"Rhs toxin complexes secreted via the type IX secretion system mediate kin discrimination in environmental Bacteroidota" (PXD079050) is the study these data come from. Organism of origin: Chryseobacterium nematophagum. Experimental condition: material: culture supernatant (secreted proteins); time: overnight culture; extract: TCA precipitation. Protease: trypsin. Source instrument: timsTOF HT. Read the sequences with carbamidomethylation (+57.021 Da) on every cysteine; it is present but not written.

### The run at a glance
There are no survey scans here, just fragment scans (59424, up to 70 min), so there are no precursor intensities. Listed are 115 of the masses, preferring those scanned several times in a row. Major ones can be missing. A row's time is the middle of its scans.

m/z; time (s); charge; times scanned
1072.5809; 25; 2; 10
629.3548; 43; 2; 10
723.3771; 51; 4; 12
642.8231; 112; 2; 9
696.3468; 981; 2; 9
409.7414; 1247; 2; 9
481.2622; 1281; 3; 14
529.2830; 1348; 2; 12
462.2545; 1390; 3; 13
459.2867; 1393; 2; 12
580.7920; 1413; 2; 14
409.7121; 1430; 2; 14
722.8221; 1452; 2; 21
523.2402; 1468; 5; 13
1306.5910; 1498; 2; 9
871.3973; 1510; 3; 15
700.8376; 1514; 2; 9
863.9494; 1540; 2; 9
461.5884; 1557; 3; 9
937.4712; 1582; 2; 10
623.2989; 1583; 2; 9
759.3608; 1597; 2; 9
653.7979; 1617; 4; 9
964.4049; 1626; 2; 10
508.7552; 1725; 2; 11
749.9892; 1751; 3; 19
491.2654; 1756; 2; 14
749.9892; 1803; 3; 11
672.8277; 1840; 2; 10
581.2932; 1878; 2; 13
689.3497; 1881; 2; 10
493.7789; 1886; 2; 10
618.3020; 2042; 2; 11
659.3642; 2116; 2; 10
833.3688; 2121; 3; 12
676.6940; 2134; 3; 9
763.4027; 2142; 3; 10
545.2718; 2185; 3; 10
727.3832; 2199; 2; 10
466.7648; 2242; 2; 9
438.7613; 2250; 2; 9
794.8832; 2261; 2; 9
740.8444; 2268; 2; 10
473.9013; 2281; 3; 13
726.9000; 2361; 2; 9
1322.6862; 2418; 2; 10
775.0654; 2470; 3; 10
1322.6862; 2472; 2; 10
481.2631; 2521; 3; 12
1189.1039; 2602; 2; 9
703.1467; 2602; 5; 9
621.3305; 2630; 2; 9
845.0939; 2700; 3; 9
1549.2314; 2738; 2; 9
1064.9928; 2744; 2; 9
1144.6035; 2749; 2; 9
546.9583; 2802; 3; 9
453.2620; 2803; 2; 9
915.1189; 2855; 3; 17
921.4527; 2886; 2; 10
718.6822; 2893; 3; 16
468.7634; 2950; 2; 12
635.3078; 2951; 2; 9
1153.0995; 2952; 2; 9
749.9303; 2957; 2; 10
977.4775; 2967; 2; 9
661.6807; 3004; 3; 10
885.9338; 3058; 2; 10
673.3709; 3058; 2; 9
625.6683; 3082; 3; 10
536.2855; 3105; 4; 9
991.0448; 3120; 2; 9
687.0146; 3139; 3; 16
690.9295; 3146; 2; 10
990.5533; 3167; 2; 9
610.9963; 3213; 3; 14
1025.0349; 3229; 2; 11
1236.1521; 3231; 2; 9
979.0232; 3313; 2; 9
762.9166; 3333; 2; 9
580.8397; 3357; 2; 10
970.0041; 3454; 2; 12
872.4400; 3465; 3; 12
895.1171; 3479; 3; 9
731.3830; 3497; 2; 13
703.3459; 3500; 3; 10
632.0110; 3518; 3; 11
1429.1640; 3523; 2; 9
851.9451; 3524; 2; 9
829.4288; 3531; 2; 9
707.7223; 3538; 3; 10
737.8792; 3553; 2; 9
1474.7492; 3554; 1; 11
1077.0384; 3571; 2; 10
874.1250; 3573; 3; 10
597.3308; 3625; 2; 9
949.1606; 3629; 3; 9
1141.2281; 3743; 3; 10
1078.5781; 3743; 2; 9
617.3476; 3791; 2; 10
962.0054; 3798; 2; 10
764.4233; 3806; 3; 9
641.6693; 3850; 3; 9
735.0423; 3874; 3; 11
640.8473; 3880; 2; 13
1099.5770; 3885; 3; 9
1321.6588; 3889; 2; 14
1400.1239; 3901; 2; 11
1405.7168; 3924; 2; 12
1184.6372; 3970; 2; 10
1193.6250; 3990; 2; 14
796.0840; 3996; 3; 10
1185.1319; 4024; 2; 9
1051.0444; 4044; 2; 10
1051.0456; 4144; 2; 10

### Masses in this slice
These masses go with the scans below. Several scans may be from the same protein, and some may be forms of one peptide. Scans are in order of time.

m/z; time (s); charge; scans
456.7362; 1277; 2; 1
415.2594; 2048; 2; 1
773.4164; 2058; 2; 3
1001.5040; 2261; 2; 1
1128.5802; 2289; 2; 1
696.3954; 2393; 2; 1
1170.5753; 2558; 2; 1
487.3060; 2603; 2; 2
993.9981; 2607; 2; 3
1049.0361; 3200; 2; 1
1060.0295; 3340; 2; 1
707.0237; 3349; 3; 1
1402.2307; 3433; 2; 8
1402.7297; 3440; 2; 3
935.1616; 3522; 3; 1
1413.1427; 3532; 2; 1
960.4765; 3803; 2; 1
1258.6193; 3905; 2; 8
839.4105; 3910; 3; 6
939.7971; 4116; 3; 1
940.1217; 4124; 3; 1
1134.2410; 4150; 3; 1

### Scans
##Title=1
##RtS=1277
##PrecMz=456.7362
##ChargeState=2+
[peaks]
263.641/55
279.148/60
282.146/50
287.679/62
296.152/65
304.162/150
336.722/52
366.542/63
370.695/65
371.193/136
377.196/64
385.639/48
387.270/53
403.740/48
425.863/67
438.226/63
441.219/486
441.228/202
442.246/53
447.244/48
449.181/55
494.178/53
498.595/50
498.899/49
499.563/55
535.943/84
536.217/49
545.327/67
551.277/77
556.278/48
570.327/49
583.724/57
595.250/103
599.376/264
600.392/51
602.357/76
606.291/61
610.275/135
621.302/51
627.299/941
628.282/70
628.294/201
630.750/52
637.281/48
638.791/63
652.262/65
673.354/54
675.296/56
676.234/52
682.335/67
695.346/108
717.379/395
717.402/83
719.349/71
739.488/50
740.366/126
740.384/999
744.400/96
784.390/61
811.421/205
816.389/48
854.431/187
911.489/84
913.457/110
Ions assigned: 304.162 [y(2) +ER] | 441.219 [y(3) +H] | 627.299 [y(4) +W] | 740.384 [y(5) +I] | 370.695 [y(5)^2+] | 811.421 [y(6) +A] | 610.275 [y(4)-17] | 296.152 [b(5)-18^2+]
Assignment: TAIWHER
Probability: 99%
Not ruled out: none in contention
Source protein: RagB/SusD family nutrient uptake outer membrane protein (D1632_13010, A0A3M7L919)

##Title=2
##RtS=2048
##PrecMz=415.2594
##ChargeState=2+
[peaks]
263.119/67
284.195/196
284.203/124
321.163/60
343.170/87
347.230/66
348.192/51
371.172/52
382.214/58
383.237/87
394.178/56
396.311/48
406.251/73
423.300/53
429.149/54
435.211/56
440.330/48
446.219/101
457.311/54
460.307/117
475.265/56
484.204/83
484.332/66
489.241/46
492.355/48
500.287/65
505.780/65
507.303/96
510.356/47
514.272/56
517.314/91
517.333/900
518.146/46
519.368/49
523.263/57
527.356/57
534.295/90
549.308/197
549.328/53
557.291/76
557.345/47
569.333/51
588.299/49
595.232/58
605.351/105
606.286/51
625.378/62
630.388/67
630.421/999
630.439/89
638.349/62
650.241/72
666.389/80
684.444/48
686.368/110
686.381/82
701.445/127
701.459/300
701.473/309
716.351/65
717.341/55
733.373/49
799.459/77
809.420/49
Ions assigned: 347.230 [y(3) +LSK] | 517.333 [y(5) +GL] | 630.421 [y(6) +L] | 701.459 [y(7) +A] | 406.251 [precursor-18^2+]
Assignment: GAALGLLSK
Probability: 98%
Not ruled out: none in contention
Source protein: RagB/SusD family nutrient uptake outer membrane protein (D1632_13010, A0A3M7L919)

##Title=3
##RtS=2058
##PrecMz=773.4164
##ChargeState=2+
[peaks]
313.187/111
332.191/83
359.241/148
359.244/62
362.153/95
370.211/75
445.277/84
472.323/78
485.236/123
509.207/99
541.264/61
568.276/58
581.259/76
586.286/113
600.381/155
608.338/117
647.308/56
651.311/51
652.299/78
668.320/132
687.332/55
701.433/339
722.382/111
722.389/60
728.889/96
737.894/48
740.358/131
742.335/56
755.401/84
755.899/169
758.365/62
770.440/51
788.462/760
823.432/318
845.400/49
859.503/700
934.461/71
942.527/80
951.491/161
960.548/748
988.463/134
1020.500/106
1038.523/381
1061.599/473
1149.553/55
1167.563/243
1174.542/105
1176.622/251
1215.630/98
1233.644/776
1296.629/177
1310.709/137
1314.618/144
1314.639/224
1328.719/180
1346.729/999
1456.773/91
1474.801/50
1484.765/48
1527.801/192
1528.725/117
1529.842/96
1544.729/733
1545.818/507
Ions assigned: 359.241 [y(3) +ALR] | 472.323 [y(4) +L] | 600.381 [y(5) +Q] | 701.433 [y(6) +T] | 788.462 [y(7) +S] | 859.503 [y(8) +A] | 960.548 [y(9) +T] | 1061.599 [y(10) +T] | 1176.622 [y(11) +D] | 1233.644 [y(12) +G] | 1346.729 [y(13) +L] | 1474.801 [y(14) +Q] | 737.894 [y(14)^2+] | 313.187 [b(3) +AQL] | 370.211 [b(4) +G] | 485.236 [b(5) +D] | 586.286 [b(6) +T] | 687.332 [b(7) +T] | 758.365 [b(8) +A] | 845.400 [b(9) +S] | 942.527 [y(9)-18] | 1215.630 [y(12)-18] | 1328.719 [y(13)-18] | 1456.773 [y(14)-18] | 728.889 [y(14)-18^2+] | 568.276 [b(6)-18] | 740.358 [b(8)-18] | 1545.818 [precursor]
Assignment: AQLGDTTASTQLALR
Probability: 99%
Not ruled out: none in contention
Source protein: RagB/SusD family nutrient uptake outer membrane protein (D1632_13010, A0A3M7L919)
Probable second peptide in the scan: MTFESQTNYLNAK, 2+, precursor 773.87. Ions: 332.191 [y(3)] | 445.277 [y(4)] | 509.207 [b(4)] | 608.338 [y(5)] | 722.382 [y(6)] | 823.432 [y(7)] | 951.491 [y(8)] | 1038.523 [y(9)] | 1167.563 [y(10)] | 1314.639 [y(11)]

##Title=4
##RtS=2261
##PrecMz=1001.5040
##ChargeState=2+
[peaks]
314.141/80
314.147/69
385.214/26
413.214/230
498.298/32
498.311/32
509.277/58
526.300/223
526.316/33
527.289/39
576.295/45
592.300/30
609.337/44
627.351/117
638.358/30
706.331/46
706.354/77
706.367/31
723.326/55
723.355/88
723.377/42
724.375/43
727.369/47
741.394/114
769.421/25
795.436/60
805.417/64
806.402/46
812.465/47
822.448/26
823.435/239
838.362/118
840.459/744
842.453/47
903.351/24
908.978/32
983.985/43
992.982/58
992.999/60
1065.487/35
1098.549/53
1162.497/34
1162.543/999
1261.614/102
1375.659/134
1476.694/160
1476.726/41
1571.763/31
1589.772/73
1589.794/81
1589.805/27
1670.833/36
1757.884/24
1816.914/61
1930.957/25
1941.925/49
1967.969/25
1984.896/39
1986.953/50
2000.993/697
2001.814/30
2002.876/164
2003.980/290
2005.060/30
Ions assigned: 576.295 [y(5)] | 723.326 [y(6) +M(ox)] | 838.362 [y(7) +D] | 1065.487 [y(9) +NI] | 1162.543 [y(10) +P] | 1261.614 [y(11) +V] | 1375.659 [y(12) +N] | 1476.694 [y(13) +T] | 1589.794 [y(14) +I] | 1816.914 [y(16) +QV] | 1930.957 [y(17) +N] | 314.147 [b(3) +ANQ] | 413.214 [b(4) +V] | 526.300 [b(5) +I] | 627.351 [b(6) +T] | 741.394 [b(7) +N] | 840.459 [b(8) +V] | 1098.549 [y(10)-64] | 1571.763 [y(14)-18] | 1670.833 [y(15)-18] | 509.277 [b(5)-17] | 609.337 [b(6)-18] | 723.377 [b(7)-18] | 724.375 [b(7)-17] | 822.448 [b(8)-18] | 823.435 [b(8)-17] | 812.465 [a(8)] | 992.982 [precursor-17^2+]
Assignment: ANQVITNVPNIDM(ox)NSDLK
Probability: 99%
Not ruled out: none in contention
Source protein: RagB/SusD family nutrient uptake outer membrane protein (D1632_13010, A0A3M7L919)

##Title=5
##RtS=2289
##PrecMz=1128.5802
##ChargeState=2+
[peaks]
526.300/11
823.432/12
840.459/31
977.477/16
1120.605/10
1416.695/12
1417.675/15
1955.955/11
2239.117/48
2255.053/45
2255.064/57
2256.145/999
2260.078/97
Relative to scan 4, this peptide measures about 254.15 Da heavier. Recurring here: that scan's b(5) and b(8). Shifted by that mass: that scan's y(6) to 977.477 (y(8) here), y(10) to 1416.695 (y(12) here).
Ions assigned: 977.477 [y(8)] | 1416.695 [y(12)] | 526.300 [b(5)] | 840.459 [b(8) +TNV] | 823.432 [b(8)-17] | 2256.145 [precursor]
Assignment: ANQVITNVPNIDMNSDLKNR
Probability: 60%
Not ruled out: something unlisted (40%)
Source protein: RagB/SusD family nutrient uptake outer membrane protein (D1632_13010, A0A3M7L919), if the peptide is right

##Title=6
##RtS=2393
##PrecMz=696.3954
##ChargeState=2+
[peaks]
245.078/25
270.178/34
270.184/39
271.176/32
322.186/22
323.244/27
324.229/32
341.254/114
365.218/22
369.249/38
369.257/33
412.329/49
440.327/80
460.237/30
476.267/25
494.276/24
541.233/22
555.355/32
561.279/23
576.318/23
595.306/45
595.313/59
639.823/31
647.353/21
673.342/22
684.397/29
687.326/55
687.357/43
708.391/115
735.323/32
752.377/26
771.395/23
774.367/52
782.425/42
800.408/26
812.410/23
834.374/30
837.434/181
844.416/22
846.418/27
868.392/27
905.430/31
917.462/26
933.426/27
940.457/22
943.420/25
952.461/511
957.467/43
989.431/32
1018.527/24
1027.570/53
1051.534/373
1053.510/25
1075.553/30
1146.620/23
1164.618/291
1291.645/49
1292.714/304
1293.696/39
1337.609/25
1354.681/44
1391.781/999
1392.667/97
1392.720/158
Ions assigned: none
Assignment: no peptide assigned

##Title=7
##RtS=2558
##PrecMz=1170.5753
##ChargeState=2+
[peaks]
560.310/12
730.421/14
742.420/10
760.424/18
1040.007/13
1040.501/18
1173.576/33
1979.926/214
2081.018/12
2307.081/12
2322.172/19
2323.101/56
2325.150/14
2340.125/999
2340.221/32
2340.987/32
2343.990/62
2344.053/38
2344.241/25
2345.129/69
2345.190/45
Ions assigned: 730.421 [y(6)] | 560.310 [b(5)] | 760.424 [b(7) +SL] | 1173.576 [b(11)] | 742.420 [b(7)-18]
Assignment: VYVPTSLNNNACGYGSIQNIR
Probability: 60%
Not ruled out: something unlisted (40%)
Source protein: RagB/SusD family nutrient uptake outer membrane protein (D1632_13010, A0A3M7L919), if the peptide is right

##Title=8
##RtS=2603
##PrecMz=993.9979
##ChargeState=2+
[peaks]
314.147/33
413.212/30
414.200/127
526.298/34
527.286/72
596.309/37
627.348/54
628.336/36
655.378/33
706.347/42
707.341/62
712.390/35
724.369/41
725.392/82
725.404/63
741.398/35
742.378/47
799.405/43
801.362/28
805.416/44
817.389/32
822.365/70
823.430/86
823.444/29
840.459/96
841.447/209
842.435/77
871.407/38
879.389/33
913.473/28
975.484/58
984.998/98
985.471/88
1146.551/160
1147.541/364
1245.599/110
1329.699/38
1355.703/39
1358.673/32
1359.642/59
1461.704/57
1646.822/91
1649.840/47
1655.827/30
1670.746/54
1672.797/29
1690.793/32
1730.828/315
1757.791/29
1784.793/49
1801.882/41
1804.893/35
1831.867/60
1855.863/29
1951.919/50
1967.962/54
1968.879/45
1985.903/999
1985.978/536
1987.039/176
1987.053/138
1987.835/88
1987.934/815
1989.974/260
Relative to scan 4, the neutral mass is about 15.01 Da lighter. Recurring here: scan 4's b(3), b(4), b(5) and b(6). Moved by the same mass: that scan's y(13) to 1461.704, y(16) to 1801.882.
Ions assigned: 707.341 [y(6)] | 822.365 [y(7) +D] | 1146.551 [y(10) +PNI] | 1245.599 [y(11) +V] | 1461.704 [y(13) +TN(deam)] | 1801.882 [y(16) +QVI] | 314.147 [b(3) +ANQ] | 413.212 [b(4) +V] | 526.298 [b(5) +I] | 627.348 [b(6) +T] | 742.378 [b(7) +N(deam)] | 841.447 [b(8) +V] | 1655.827 [y(15)-18] | 724.369 [b(7)-18] | 823.430 [b(8)-18] | 984.998 [precursor-18^2+] | 985.471 [precursor-17^2+]
Assignment: ANQVITN(deam)VPNIDMNSDLK
Probability: 65%
Not ruled out: ANQ(deam)VITNVPNIDMNSDLK (15%); AN(deam)QVITNVPNIDMNSDLK (5%)
Positional isomers that this scan does not fully resolve.
Source protein: RagB/SusD family nutrient uptake outer membrane protein (D1632_13010, A0A3M7L919)

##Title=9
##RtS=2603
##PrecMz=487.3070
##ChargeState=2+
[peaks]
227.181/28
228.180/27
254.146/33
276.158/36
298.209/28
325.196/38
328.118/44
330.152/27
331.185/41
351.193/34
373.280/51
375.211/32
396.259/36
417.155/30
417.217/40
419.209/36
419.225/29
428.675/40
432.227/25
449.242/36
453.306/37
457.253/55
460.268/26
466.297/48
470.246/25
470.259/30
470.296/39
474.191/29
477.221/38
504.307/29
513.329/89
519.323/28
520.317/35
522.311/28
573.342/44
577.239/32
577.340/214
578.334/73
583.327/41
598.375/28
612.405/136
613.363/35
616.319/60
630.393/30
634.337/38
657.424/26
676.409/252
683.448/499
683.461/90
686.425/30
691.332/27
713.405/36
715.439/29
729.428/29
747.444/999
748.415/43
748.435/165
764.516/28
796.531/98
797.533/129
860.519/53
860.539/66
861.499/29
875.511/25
Ions assigned: 373.280 [y(3) +LIK] | 520.317 [y(4) +M(ox)] | 577.340 [y(5) +G] | 676.409 [y(6) +V] | 747.444 [y(7) +A] | 860.519 [y(8) +L] | 298.209 [b(3) +LLA] | 612.405 [y(6)-64] | 683.448 [y(7)-64] | 796.531 [y(8)-64] | 583.327 [b(6)-18] | 417.217 [int. VGM(ox)L]
Assignment: LLAVGM(ox)LIK
Probability: 99%
Not ruled out: none in contention
Source protein: Acyl-CoA dehydrogenase (D1631_10500, A0A3M7TGD4)

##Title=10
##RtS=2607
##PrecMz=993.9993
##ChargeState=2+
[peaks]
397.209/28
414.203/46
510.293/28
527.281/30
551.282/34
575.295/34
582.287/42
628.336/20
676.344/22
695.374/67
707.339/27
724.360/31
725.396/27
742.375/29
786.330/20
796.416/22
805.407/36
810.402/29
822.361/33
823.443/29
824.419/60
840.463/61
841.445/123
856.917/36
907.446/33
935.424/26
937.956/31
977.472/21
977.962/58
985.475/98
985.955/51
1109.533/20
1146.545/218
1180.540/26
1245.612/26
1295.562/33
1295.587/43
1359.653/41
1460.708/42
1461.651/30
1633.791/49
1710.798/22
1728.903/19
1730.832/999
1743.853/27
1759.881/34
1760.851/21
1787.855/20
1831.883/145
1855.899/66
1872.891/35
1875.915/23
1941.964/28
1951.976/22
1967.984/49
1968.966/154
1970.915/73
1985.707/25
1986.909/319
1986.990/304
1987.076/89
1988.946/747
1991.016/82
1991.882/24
Ions assigned: 707.339 [y(6)] | 822.361 [y(7) +D] | 1146.545 [y(10) +PNI] | 1245.612 [y(11) +V] | 1359.653 [y(12) +N] | 1460.708 [y(13) +T] | 414.203 [b(4)] | 527.281 [b(5) +I] | 628.336 [b(6) +T] | 742.375 [b(7) +N] | 841.445 [b(8) +V] | 724.360 [b(7)-18] | 823.443 [b(8)-18] | 824.419 [b(8)-17] | 985.475 [precursor-17^2+] | 1986.990 [precursor]
Assignment: ANQ(deam)VITNVPNIDMNSDLK
Probability: 50%
Not ruled out: AN(deam)QVITNVPNIDMNSDLK (35%)
Positional isomers that this scan does not fully resolve.
Source protein: RagB/SusD family nutrient uptake outer membrane protein (D1632_13010, A0A3M7L919)

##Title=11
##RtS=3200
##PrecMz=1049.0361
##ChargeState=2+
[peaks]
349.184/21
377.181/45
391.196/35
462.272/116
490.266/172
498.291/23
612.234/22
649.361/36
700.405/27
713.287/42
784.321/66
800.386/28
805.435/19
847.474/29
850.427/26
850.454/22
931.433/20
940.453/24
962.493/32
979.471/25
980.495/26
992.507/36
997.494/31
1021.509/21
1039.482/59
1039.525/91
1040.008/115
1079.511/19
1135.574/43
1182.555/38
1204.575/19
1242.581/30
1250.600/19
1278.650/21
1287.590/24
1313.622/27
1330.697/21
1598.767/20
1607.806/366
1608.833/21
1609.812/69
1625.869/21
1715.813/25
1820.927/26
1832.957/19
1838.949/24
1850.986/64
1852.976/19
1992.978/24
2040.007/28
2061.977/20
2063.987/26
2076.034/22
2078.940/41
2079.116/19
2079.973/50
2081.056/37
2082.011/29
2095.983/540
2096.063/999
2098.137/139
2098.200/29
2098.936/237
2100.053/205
Ions assigned: 649.361 [y(5)] | 850.454 [y(7) +SN] | 979.471 [y(8) +Q(deam)] | 1135.574 [y(10) +GV] | 1250.600 [y(11) +D] | 1607.806 [y(14) +PIF] | 1820.927 [y(17) +GGV] | 992.507 [y(18)^2+ +Y] | 391.196 [b(4)] | 490.266 [b(5) +V] | 700.405 [b(7) +PI] | 847.474 [b(8) +F] | 962.493 [b(9) +D] | 462.272 [a(5)]
Assignment: IYGGVPIFDGVQ(deam)SNYTIPR
Probability: 90%
Not ruled out: IYGGVPIFDGVQSN(deam)YTIPR (10%)
Positional isomers that this scan does not fully resolve.
Source protein: RagB/SusD family nutrient uptake outer membrane protein (D1632_13010, A0A3M7L919)

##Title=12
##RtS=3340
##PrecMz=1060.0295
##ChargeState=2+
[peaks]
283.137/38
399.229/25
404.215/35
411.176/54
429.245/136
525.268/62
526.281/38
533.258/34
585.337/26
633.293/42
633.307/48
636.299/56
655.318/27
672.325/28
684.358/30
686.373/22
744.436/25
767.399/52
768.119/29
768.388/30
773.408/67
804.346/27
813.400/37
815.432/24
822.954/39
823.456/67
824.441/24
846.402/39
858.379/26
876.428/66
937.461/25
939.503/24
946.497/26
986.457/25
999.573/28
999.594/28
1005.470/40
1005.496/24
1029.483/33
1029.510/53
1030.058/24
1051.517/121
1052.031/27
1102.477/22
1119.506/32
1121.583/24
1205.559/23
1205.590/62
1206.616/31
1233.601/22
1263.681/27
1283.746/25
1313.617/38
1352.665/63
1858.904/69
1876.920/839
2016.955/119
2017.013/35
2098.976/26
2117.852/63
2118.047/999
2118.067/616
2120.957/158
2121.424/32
Ions assigned: 404.215 [y(3) +EQK] | 533.258 [y(4) +E] | 876.428 [y(7) +ELT] | 1005.470 [y(8) +E] | 1205.590 [y(10) +SL] | 1352.665 [y(11) +F] | 1876.920 [y(16)] | 525.268 [b(5)] | 767.399 [b(7) +EI] | 846.402 [y(14)-17^2+] | 1858.904 [y(16)-18] | 636.299 [b(6)-18] | 1051.517 [precursor-17^2+]
Assignment: EIPANEIFSLEELTEEQK
Probability: 90%
Not ruled out: none in contention
Source protein: Acyl-CoA dehydrogenase (D1631_10500, A0A3M7TGD4)

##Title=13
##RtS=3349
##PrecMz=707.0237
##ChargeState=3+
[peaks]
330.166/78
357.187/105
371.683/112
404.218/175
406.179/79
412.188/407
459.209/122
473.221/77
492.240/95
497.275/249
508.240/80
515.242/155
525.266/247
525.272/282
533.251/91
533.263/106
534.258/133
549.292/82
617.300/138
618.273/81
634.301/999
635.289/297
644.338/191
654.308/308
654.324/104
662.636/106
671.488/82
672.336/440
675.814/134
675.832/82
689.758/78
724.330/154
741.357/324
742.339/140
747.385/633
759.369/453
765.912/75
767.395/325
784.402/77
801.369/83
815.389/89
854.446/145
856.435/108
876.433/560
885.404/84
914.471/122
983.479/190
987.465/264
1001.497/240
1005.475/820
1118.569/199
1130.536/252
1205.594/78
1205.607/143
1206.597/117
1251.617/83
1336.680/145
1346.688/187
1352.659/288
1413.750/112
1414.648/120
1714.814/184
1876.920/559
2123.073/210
The same neutral mass as scan 12, in a different charge state and at about the same time. Shared peaks include scan 12's b(7), y(3), y(4), y(7), y(8), y(10), y(11) and y(16).
Ions assigned: 404.218 [y(3) +EQK] | 533.251 [y(4) +E] | 634.301 [y(5) +T] | 747.385 [y(6) +L] | 876.433 [y(7) +E] | 1005.475 [y(8) +E] | 1118.569 [y(9) +L] | 1205.594 [y(10) +S] | 1352.659 [y(11) +F] | 1876.920 [y(16)] | 525.266 [b(5)] | 654.308 [b(6) +E] | 767.395 [b(7) +I] | 914.471 [b(8) +F] | 1001.497 [b(9) +S] | 515.242 [y(4)-18] | 987.465 [y(8)-18] | 508.240 [b(5)-17] | 983.479 [b(9)-18] | 497.275 [a(5)] | 330.166 [int. SLE] | 459.209 [int. SLEE] | 672.336 [int. PANEIF]
Assignment: EIPANEIFSLEELTEEQK
Probability: 99%
Not ruled out: none in contention
Source protein: Acyl-CoA dehydrogenase (D1631_10500, A0A3M7TGD4)

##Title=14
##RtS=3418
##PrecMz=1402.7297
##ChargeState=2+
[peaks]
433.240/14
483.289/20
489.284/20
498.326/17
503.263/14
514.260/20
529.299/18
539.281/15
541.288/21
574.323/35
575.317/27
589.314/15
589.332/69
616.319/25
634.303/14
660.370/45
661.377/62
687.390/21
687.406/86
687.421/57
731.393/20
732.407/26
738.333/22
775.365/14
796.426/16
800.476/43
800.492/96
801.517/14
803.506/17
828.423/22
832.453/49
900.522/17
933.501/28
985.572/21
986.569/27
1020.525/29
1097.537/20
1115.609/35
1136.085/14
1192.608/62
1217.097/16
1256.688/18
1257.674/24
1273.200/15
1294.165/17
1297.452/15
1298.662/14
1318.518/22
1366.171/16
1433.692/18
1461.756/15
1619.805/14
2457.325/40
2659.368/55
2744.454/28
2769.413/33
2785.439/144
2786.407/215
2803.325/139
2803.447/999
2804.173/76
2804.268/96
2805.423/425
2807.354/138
Ions assigned: 589.332 [y(5)] | 660.370 [y(6) +A] | 731.393 [y(7) +A] | 832.453 [y(8) +T] | 933.501 [y(9) +T] | 1020.525 [y(10) +S] | 1619.805 [y(16)] | 574.323 [b(5)] | 687.406 [b(6) +L] | 800.492 [b(7) +I] | 985.572 [b(9) +NA] | 1256.688 [b(12) +EAA]
Assignment: FAEILLINAEAAN(deam)ELGNSTTAATNLNK
Probability: 30%
Not ruled out: FAEILLINAEAANELGN(deam)STTAATNLNK (25%); FAEILLINAEAANELGNSTTAATNLNK via the M+1 peak (20%); FAEILLIN(deam)AEAANELGNSTTAATNLNK (5%); something unlisted (20%)
Source protein: RagB/SusD family nutrient uptake outer membrane protein (D1632_13010, A0A3M7L919)

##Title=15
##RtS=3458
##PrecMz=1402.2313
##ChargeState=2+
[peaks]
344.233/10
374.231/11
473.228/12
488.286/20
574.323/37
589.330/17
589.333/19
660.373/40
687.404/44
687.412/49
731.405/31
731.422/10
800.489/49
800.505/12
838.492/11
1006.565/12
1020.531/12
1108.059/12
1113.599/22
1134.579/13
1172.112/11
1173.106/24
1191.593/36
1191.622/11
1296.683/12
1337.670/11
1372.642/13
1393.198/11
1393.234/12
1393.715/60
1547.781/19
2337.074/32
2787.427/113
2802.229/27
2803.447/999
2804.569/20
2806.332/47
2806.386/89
Ions assigned: 488.286 [y(4)] | 589.330 [y(5) +T] | 660.373 [y(6) +A] | 731.405 [y(7) +A] | 1020.531 [y(10) +STT] | 1134.579 [y(11) +N] | 1191.593 [y(12) +G] | 1547.781 [y(15) +NEL] | 1172.112 [y(23)^2+] | 574.323 [b(5)] | 687.404 [b(6) +L] | 800.489 [b(7) +I] | 1393.234 [precursor-18^2+] | 1393.715 [precursor-17^2+] | 2803.447 [precursor]
Assignment: FAEILLINAEAANELGNSTTAATNLNK
Probability: 90%
Not ruled out: none in contention
Source protein: RagB/SusD family nutrient uptake outer membrane protein (D1632_13010, A0A3M7L919)

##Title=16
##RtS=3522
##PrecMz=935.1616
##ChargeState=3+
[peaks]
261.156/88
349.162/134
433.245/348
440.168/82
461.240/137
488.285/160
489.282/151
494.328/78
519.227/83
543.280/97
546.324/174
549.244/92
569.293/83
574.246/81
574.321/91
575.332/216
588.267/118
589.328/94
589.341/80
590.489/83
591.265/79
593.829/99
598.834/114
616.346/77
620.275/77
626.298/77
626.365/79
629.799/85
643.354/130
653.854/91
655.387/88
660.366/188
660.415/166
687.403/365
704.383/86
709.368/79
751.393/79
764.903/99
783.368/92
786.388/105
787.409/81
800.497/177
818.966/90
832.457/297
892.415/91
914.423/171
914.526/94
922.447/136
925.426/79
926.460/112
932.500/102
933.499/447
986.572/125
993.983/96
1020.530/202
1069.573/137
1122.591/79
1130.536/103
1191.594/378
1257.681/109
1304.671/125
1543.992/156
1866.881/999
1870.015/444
Same neutral mass as scan 15, at another charge. The peaks in common include scan 15's b(5), b(6), b(7), y(4), y(5), y(6), y(10) and y(12).
Ions assigned: 261.156 [y(2) +NK] | 488.285 [y(4) +NL] | 589.328 [y(5) +T] | 660.366 [y(6) +A] | 832.457 [y(8) +TA] | 933.499 [y(9) +T] | 1020.530 [y(10) +S] | 1191.594 [y(12) +GN] | 1304.671 [y(13) +L] | 461.240 [b(4)] | 574.321 [b(5) +L] | 687.403 [b(6) +L] | 800.497 [b(7) +I] | 914.526 [b(8) +N] | 993.983 [y(20)-17^2+] | 433.245 [a(4)] | 546.324 [a(5)]
Assignment: FAEILLINAEAANELGNSTTAATNLNK
Probability: 99%
Not ruled out: none in contention
Source protein: RagB/SusD family nutrient uptake outer membrane protein (D1632_13010, A0A3M7L919)

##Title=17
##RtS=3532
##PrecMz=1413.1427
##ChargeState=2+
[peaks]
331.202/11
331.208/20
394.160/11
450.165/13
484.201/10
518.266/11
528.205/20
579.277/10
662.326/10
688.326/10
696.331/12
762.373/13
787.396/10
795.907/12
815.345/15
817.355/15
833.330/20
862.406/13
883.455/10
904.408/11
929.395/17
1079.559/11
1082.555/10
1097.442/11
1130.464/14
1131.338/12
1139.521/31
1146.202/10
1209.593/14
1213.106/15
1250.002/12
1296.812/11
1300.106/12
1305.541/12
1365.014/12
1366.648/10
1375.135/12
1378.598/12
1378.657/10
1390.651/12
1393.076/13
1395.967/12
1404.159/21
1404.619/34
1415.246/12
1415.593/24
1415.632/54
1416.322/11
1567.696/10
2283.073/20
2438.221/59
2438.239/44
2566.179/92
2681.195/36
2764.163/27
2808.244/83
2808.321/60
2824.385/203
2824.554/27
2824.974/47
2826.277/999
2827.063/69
Ions assigned: 331.208 [y(3) +GVR] | 2566.179 [y(23)] | 528.205 [b(6)] | 833.330 [b(9) +ASF] | 1375.135 [y(25)-18^2+] | 815.345 [b(9)-18] | 929.395 [b(10)-17]
Assignment: GSNPGDASFINVYDNFTYTVSDEGVR via the M+1 peak
Probability: 55%
Not ruled out: something unlisted (45%)
Source protein: RagB/SusD family nutrient uptake outer membrane protein (D1632_13010, A0A3M7L919), if the peptide is right

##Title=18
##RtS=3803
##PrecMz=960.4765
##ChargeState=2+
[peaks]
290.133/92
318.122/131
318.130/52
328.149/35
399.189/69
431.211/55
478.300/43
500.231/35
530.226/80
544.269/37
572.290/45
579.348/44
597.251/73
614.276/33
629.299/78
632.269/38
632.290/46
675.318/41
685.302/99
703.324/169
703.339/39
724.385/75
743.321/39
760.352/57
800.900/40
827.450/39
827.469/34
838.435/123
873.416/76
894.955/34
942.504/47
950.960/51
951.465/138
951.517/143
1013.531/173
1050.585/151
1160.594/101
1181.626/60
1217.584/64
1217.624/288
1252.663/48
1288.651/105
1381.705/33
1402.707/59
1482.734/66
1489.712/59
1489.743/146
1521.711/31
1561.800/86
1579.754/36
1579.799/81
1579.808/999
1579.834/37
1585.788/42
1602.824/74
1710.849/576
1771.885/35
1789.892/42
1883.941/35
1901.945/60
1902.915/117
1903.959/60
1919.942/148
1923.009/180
Ions assigned: 478.300 [y(4)] | 579.348 [y(5) +T] | 827.469 [y(7) +TF] | 942.504 [y(8) +D] | 1013.531 [y(9) +A] | 1160.594 [y(10) +F] | 1217.624 [y(11) +G] | 1288.651 [y(12) +A] | 1402.707 [y(13) +N] | 1489.743 [y(14) +S] | 1602.824 [y(15) +I] | 894.955 [y(16)^2+ +W] | 318.130 [b(2) +MW] | 431.211 [b(3) +I] | 632.290 [b(5) +SN] | 703.324 [b(6) +A] | 760.352 [b(7) +G] | 572.290 [y(10)-17^2+] | 1585.788 [y(15)-17] | 1771.885 [y(16)-17] | 500.231 [b(4)-18] | 614.276 [b(5)-18] | 685.302 [b(6)-18] | 743.321 [b(7)-17] | 290.133 [a(2)] | 951.465 [precursor-18^2+] | 1919.942 [precursor]
Assignment: MWISNAGFADTFTLFAK
Probability: 99%
Not ruled out: none in contention
Source protein: Acyl-CoA dehydrogenase (D1631_10500, A0A3M7TGD4)

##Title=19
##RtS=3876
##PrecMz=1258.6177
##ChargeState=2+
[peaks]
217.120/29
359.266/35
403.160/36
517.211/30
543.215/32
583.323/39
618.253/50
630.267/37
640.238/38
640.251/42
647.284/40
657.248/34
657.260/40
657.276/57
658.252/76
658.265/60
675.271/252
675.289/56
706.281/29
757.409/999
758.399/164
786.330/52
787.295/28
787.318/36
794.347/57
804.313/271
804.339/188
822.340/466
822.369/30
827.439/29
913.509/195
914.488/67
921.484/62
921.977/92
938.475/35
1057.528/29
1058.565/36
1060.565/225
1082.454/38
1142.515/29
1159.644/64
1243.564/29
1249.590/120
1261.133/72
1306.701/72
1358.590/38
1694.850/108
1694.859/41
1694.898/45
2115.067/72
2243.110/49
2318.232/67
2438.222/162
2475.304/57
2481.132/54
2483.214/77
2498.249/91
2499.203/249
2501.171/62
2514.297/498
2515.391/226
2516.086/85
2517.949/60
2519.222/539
Ions assigned: 359.266 [y(3) +VIK] | 757.409 [y(7)] | 913.509 [y(9) +GV] | 1060.565 [y(10) +F] | 1159.644 [y(11) +V] | 1306.701 [y(12) +F] | 1694.898 [y(15) +PYQ] | 921.484 [y(16)^2+ +F] | 1057.528 [y(19)^2+ +NSA] | 2243.110 [y(20) +E] | 403.160 [b(3) +SWE] | 517.211 [b(4) +N] | 675.271 [b(6) +SA] | 822.340 [b(7) +F] | 1082.454 [b(9) +PY] | 657.260 [b(6)-18] | 658.252 [b(6)-17] | 804.339 [b(7)-18] | 794.347 [a(7)] | 1249.590 [precursor-18^2+]
Assignment: SWENSAFPYQFVFGVPADDVIK
Probability: 99%
Not ruled out: none in contention
Source protein: RagB/SusD family nutrient uptake outer membrane protein (D1632_13010, A0A3M7L919)

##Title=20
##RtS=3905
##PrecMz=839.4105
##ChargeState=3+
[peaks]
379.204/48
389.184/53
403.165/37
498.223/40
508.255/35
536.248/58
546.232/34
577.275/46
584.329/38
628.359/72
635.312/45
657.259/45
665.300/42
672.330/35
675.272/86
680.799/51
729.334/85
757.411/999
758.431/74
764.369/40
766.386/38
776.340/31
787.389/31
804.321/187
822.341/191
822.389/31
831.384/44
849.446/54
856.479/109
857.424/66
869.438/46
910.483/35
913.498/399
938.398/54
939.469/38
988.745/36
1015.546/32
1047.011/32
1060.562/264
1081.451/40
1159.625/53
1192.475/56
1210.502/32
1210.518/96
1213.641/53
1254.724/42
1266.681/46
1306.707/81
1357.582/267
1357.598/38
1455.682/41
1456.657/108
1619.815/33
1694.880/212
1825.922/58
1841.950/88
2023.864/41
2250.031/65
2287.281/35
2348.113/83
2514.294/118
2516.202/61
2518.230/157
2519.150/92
Same neutral mass as scan 19, in a different charge state and at about the same time. Recurring here: that scan's b(6), b(7), y(7), y(9), y(10), y(11), y(12) and y(15).
Ions assigned: 757.411 [y(7)] | 379.204 [y(7)^2+] | 856.479 [y(8) +V] | 913.498 [y(9) +G] | 1060.562 [y(10) +F] | 1159.625 [y(11) +V] | 1306.707 [y(12) +F] | 1694.880 [y(15) +PYQ] | 1841.950 [y(16) +F] | 403.165 [b(3) +SWE] | 675.272 [b(6) +NSA] | 822.341 [b(7) +F] | 1210.518 [b(10) +PYQ] | 1357.582 [b(11) +F] | 1456.657 [b(12) +V] | 657.259 [b(6)-18] | 804.321 [b(7)-18] | 2516.202 [precursor] | 389.184 [int. PYQ] | 498.223 [int. PADDV] | 536.248 [int. FPYQ]
Assignment: SWENSAFPYQFVFGVPADDVIK
Probability: 90%
Not ruled out: none in contention
Source protein: RagB/SusD family nutrient uptake outer membrane protein (D1632_13010, A0A3M7L919)

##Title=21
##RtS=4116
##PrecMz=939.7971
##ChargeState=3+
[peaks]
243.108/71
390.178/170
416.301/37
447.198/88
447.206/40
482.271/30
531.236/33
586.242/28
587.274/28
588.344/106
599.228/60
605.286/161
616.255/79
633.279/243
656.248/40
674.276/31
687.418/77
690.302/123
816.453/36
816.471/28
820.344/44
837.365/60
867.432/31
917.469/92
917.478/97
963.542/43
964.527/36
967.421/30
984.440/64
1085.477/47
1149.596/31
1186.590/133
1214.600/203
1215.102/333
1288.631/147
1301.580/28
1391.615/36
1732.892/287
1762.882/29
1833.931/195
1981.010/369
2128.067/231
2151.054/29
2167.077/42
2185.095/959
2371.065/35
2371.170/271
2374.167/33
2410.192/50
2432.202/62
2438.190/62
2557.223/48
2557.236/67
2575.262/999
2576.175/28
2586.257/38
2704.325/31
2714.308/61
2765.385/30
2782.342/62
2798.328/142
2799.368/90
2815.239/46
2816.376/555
Ions assigned: 416.301 [y(3) +IRK] | 588.344 [y(5) +GD] | 687.418 [y(6) +V] | 816.453 [y(7) +E] | 963.542 [y(8) +F] | 482.271 [y(8)^2+] | 1732.892 [y(16)] | 1833.931 [y(17) +T] | 917.469 [y(17)^2+] | 1981.010 [y(18) +F] | 2128.067 [y(19) +F] | 2185.095 [y(20) +G] | 2371.170 [y(21) +W] | 1214.600 [y(22)^2+ +G] | 2575.262 [y(23) +F] | 243.108 [b(2) +NQ] | 390.178 [b(3) +F] | 447.198 [b(4) +G] | 633.279 [b(5) +W] | 690.302 [b(6) +G] | 837.365 [b(7) +F] | 984.440 [b(8) +F] | 1085.477 [b(9) +T] | 2167.077 [y(20)-18] | 2410.192 [y(22)-18] | 2557.236 [y(23)-18] | 616.255 [b(5)-17] | 820.344 [b(7)-17] | 967.421 [b(8)-17] | 605.286 [a(5)] | 1215.102 [y(22)^2+ M+1]
Assignment: NQFGWGFFTPSSALENAFEVGDIRK
Probability: 99%
Not ruled out: none in contention
Source protein: RagB/SusD family nutrient uptake outer membrane protein (D1632_13010, A0A3M7L919)

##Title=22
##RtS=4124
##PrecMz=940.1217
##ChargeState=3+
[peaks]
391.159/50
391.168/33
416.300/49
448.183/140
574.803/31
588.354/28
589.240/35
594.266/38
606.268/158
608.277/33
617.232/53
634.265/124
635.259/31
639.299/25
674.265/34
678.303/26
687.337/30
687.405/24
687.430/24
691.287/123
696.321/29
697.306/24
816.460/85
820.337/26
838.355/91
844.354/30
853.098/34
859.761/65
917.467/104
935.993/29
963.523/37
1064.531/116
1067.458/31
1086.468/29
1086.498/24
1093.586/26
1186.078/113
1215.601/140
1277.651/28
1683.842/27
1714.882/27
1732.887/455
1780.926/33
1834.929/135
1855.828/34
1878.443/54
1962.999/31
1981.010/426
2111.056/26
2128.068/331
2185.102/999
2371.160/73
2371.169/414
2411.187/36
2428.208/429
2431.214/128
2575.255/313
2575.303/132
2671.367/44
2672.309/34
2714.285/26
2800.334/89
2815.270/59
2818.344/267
Compared with scan 21, this peptide measures about 0.97 Da heavier. Recurring here: that scan's y(8), y(16), y(17)^2+, y(18), y(19), y(20), y(21) and y(23). Moved by the same mass: that scan's b(3) to 391.159, b(4) to 448.183, b(5) to 634.265, b(6) to 691.287, b(7) to 838.355.
Ions assigned: 416.300 [y(3) +IRK] | 588.354 [y(5) +GD] | 687.405 [y(6) +V] | 816.460 [y(7) +E] | 963.523 [y(8) +F] | 574.803 [y(10)^2+ +NA] | 1277.651 [y(11) +E] | 1732.887 [y(16)] | 917.467 [y(17)^2+ +T] | 1981.010 [y(18) +F] | 2128.068 [y(19) +F] | 1064.531 [y(19)^2+] | 2185.102 [y(20) +G] | 2371.169 [y(21) +W] | 1186.078 [y(21)^2+] | 2428.208 [y(22) +G] | 2575.255 [y(23) +F] | 391.159 [b(3) +NQ(deam)F] | 448.183 [b(4) +G] | 634.265 [b(5) +W] | 691.287 [b(6) +G] | 838.355 [b(7) +F] | 1086.468 [b(9) +FT] | 1855.828 [b(17)] | 1714.882 [y(16)-18] | 1962.999 [y(18)-18] | 2111.056 [y(19)-17] | 2411.187 [y(22)-17] | 617.232 [b(5)-17] | 674.265 [b(6)-17] | 820.337 [b(7)-18] | 606.268 [a(5)] | 2818.344 [precursor]
Assignment: NQ(deam)FGWGFFTPSSALENAFEVGDIRK
Probability: 75%
Not ruled out: N(deam)QFGWGFFTPSSALENAFEVGDIRK (25%)
Positional isomers that this scan does not fully resolve.
Source protein: RagB/SusD family nutrient uptake outer membrane protein (D1632_13010, A0A3M7L919)

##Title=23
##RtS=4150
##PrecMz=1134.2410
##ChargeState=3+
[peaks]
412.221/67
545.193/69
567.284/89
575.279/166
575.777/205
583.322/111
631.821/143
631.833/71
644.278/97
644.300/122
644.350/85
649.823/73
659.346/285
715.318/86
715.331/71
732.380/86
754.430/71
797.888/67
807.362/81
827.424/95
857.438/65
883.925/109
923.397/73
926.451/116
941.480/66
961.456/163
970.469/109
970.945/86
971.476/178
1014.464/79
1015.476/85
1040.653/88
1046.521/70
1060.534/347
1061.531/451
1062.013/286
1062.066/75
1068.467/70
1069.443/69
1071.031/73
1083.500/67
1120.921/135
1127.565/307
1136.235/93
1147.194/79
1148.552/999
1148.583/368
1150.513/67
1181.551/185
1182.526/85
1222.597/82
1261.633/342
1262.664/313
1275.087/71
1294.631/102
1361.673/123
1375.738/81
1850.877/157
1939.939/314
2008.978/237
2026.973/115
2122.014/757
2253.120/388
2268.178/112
Ions assigned: 659.346 [y(7)] | 1148.583 [y(11)] | 1261.633 [y(12) +L] | 644.278 [b(6)] | 807.362 [b(7) +Y] | 1068.467 [b(9) +NF] | 1181.551 [b(10) +I] | 1294.631 [b(11) +I] | 1939.939 [b(18)] | 2026.973 [b(19) +S] | 2253.120 [b(21) +IL] | 1850.877 [b(17)-18] | 2008.978 [b(19)-18] | 2122.014 [b(20)-18]
Assignment: NSVDEVYNFIISDLTSAASILPQTYGAADLGR
Probability: 90%
Not ruled out: none in contention
Source protein: RagB/SusD family nutrient uptake outer membrane protein (D1632_13010, A0A3M7L919)

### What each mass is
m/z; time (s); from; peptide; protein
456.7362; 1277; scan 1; TAIWHER; RagB/SusD family nutrient uptake outer membrane protein (A0A3M7L919)
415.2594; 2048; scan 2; GAALGLLSK; RagB/SusD family nutrient uptake outer membrane protein (A0A3M7L919)
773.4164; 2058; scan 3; AQLGDTTASTQLALR; RagB/SusD family nutrient uptake outer membrane protein (A0A3M7L919)
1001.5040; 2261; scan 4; ANQVITNVPNIDM(ox)NSDLK; RagB/SusD family nutrient uptake outer membrane protein (A0A3M7L919)
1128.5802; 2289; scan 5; ANQVITNVPNIDMNSDLKNR (uncertain); RagB/SusD family nutrient uptake outer membrane protein (A0A3M7L919), if the peptide is right
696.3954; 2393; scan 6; no label; -
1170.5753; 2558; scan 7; VYVPTSLNNNACGYGSIQNIR (uncertain); RagB/SusD family nutrient uptake outer membrane protein (A0A3M7L919), if the peptide is right
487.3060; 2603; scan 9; LLAVGM(ox)LIK; Acyl-CoA dehydrogenase (A0A3M7TGD4)
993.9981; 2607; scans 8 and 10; ANQVITN(deam)VPNIDMNSDLK (site uncertain); RagB/SusD family nutrient uptake outer membrane protein (A0A3M7L919)
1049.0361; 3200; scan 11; IYGGVPIFDGVQ(deam)SNYTIPR (site uncertain); RagB/SusD family nutrient uptake outer membrane protein (A0A3M7L919)
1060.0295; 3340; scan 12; EIPANEIFSLEELTEEQK; Acyl-CoA dehydrogenase (A0A3M7TGD4)
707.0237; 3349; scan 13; EIPANEIFSLEELTEEQK; Acyl-CoA dehydrogenase (A0A3M7TGD4)
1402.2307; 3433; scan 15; FAEILLINAEAANELGNSTTAATNLNK; RagB/SusD family nutrient uptake outer membrane protein (A0A3M7L919)
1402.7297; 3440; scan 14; FAEILLINAEAAN(deam)ELGNSTTAATNLNK (modification uncertain); RagB/SusD family nutrient uptake outer membrane protein (A0A3M7L919)
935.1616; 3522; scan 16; FAEILLINAEAANELGNSTTAATNLNK; RagB/SusD family nutrient uptake outer membrane protein (A0A3M7L919)
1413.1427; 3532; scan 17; GSNPGDASFINVYDNFTYTVSDEGVR via the M+1 peak (uncertain); RagB/SusD family nutrient uptake outer membrane protein (A0A3M7L919), if the peptide is right
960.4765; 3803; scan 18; MWISNAGFADTFTLFAK; Acyl-CoA dehydrogenase (A0A3M7TGD4)
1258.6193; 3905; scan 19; SWENSAFPYQFVFGVPADDVIK; RagB/SusD family nutrient uptake outer membrane protein (A0A3M7L919)
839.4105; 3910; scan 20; SWENSAFPYQFVFGVPADDVIK; RagB/SusD family nutrient uptake outer membrane protein (A0A3M7L919)
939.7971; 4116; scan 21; NQFGWGFFTPSSALENAFEVGDIRK; RagB/SusD family nutrient uptake outer membrane protein (A0A3M7L919)
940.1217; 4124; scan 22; NQ(deam)FGWGFFTPSSALENAFEVGDIRK (site uncertain); RagB/SusD family nutrient uptake outer membrane protein (A0A3M7L919)
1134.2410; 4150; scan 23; NSVDEVYNFIISDLTSAASILPQTYGAADLGR; RagB/SusD family nutrient uptake outer membrane protein (A0A3M7L919)

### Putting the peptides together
- Scans 1, 2, 3, 4, 8, 10, 11, 14, 15, 16, 19, 20, 21, 22 and 23: 9 peptides of RagB/SusD family nutrient uptake outer membrane protein (D1632_13010, A0A3M7L919). These scans cover residues 54-75, 114-131, 152-202, 206-214, 282-306, 362-388 and 393-414 of its 471 residues. Scans 5, 7 and 17 may belong here too.
- Scans 9, 12, 13 and 18: 3 peptides of Acyl-CoA dehydrogenase (D1631_10500, A0A3M7TGD4). These scans cover residues 18-35, 183-199 and 419-427 of its 596 residues.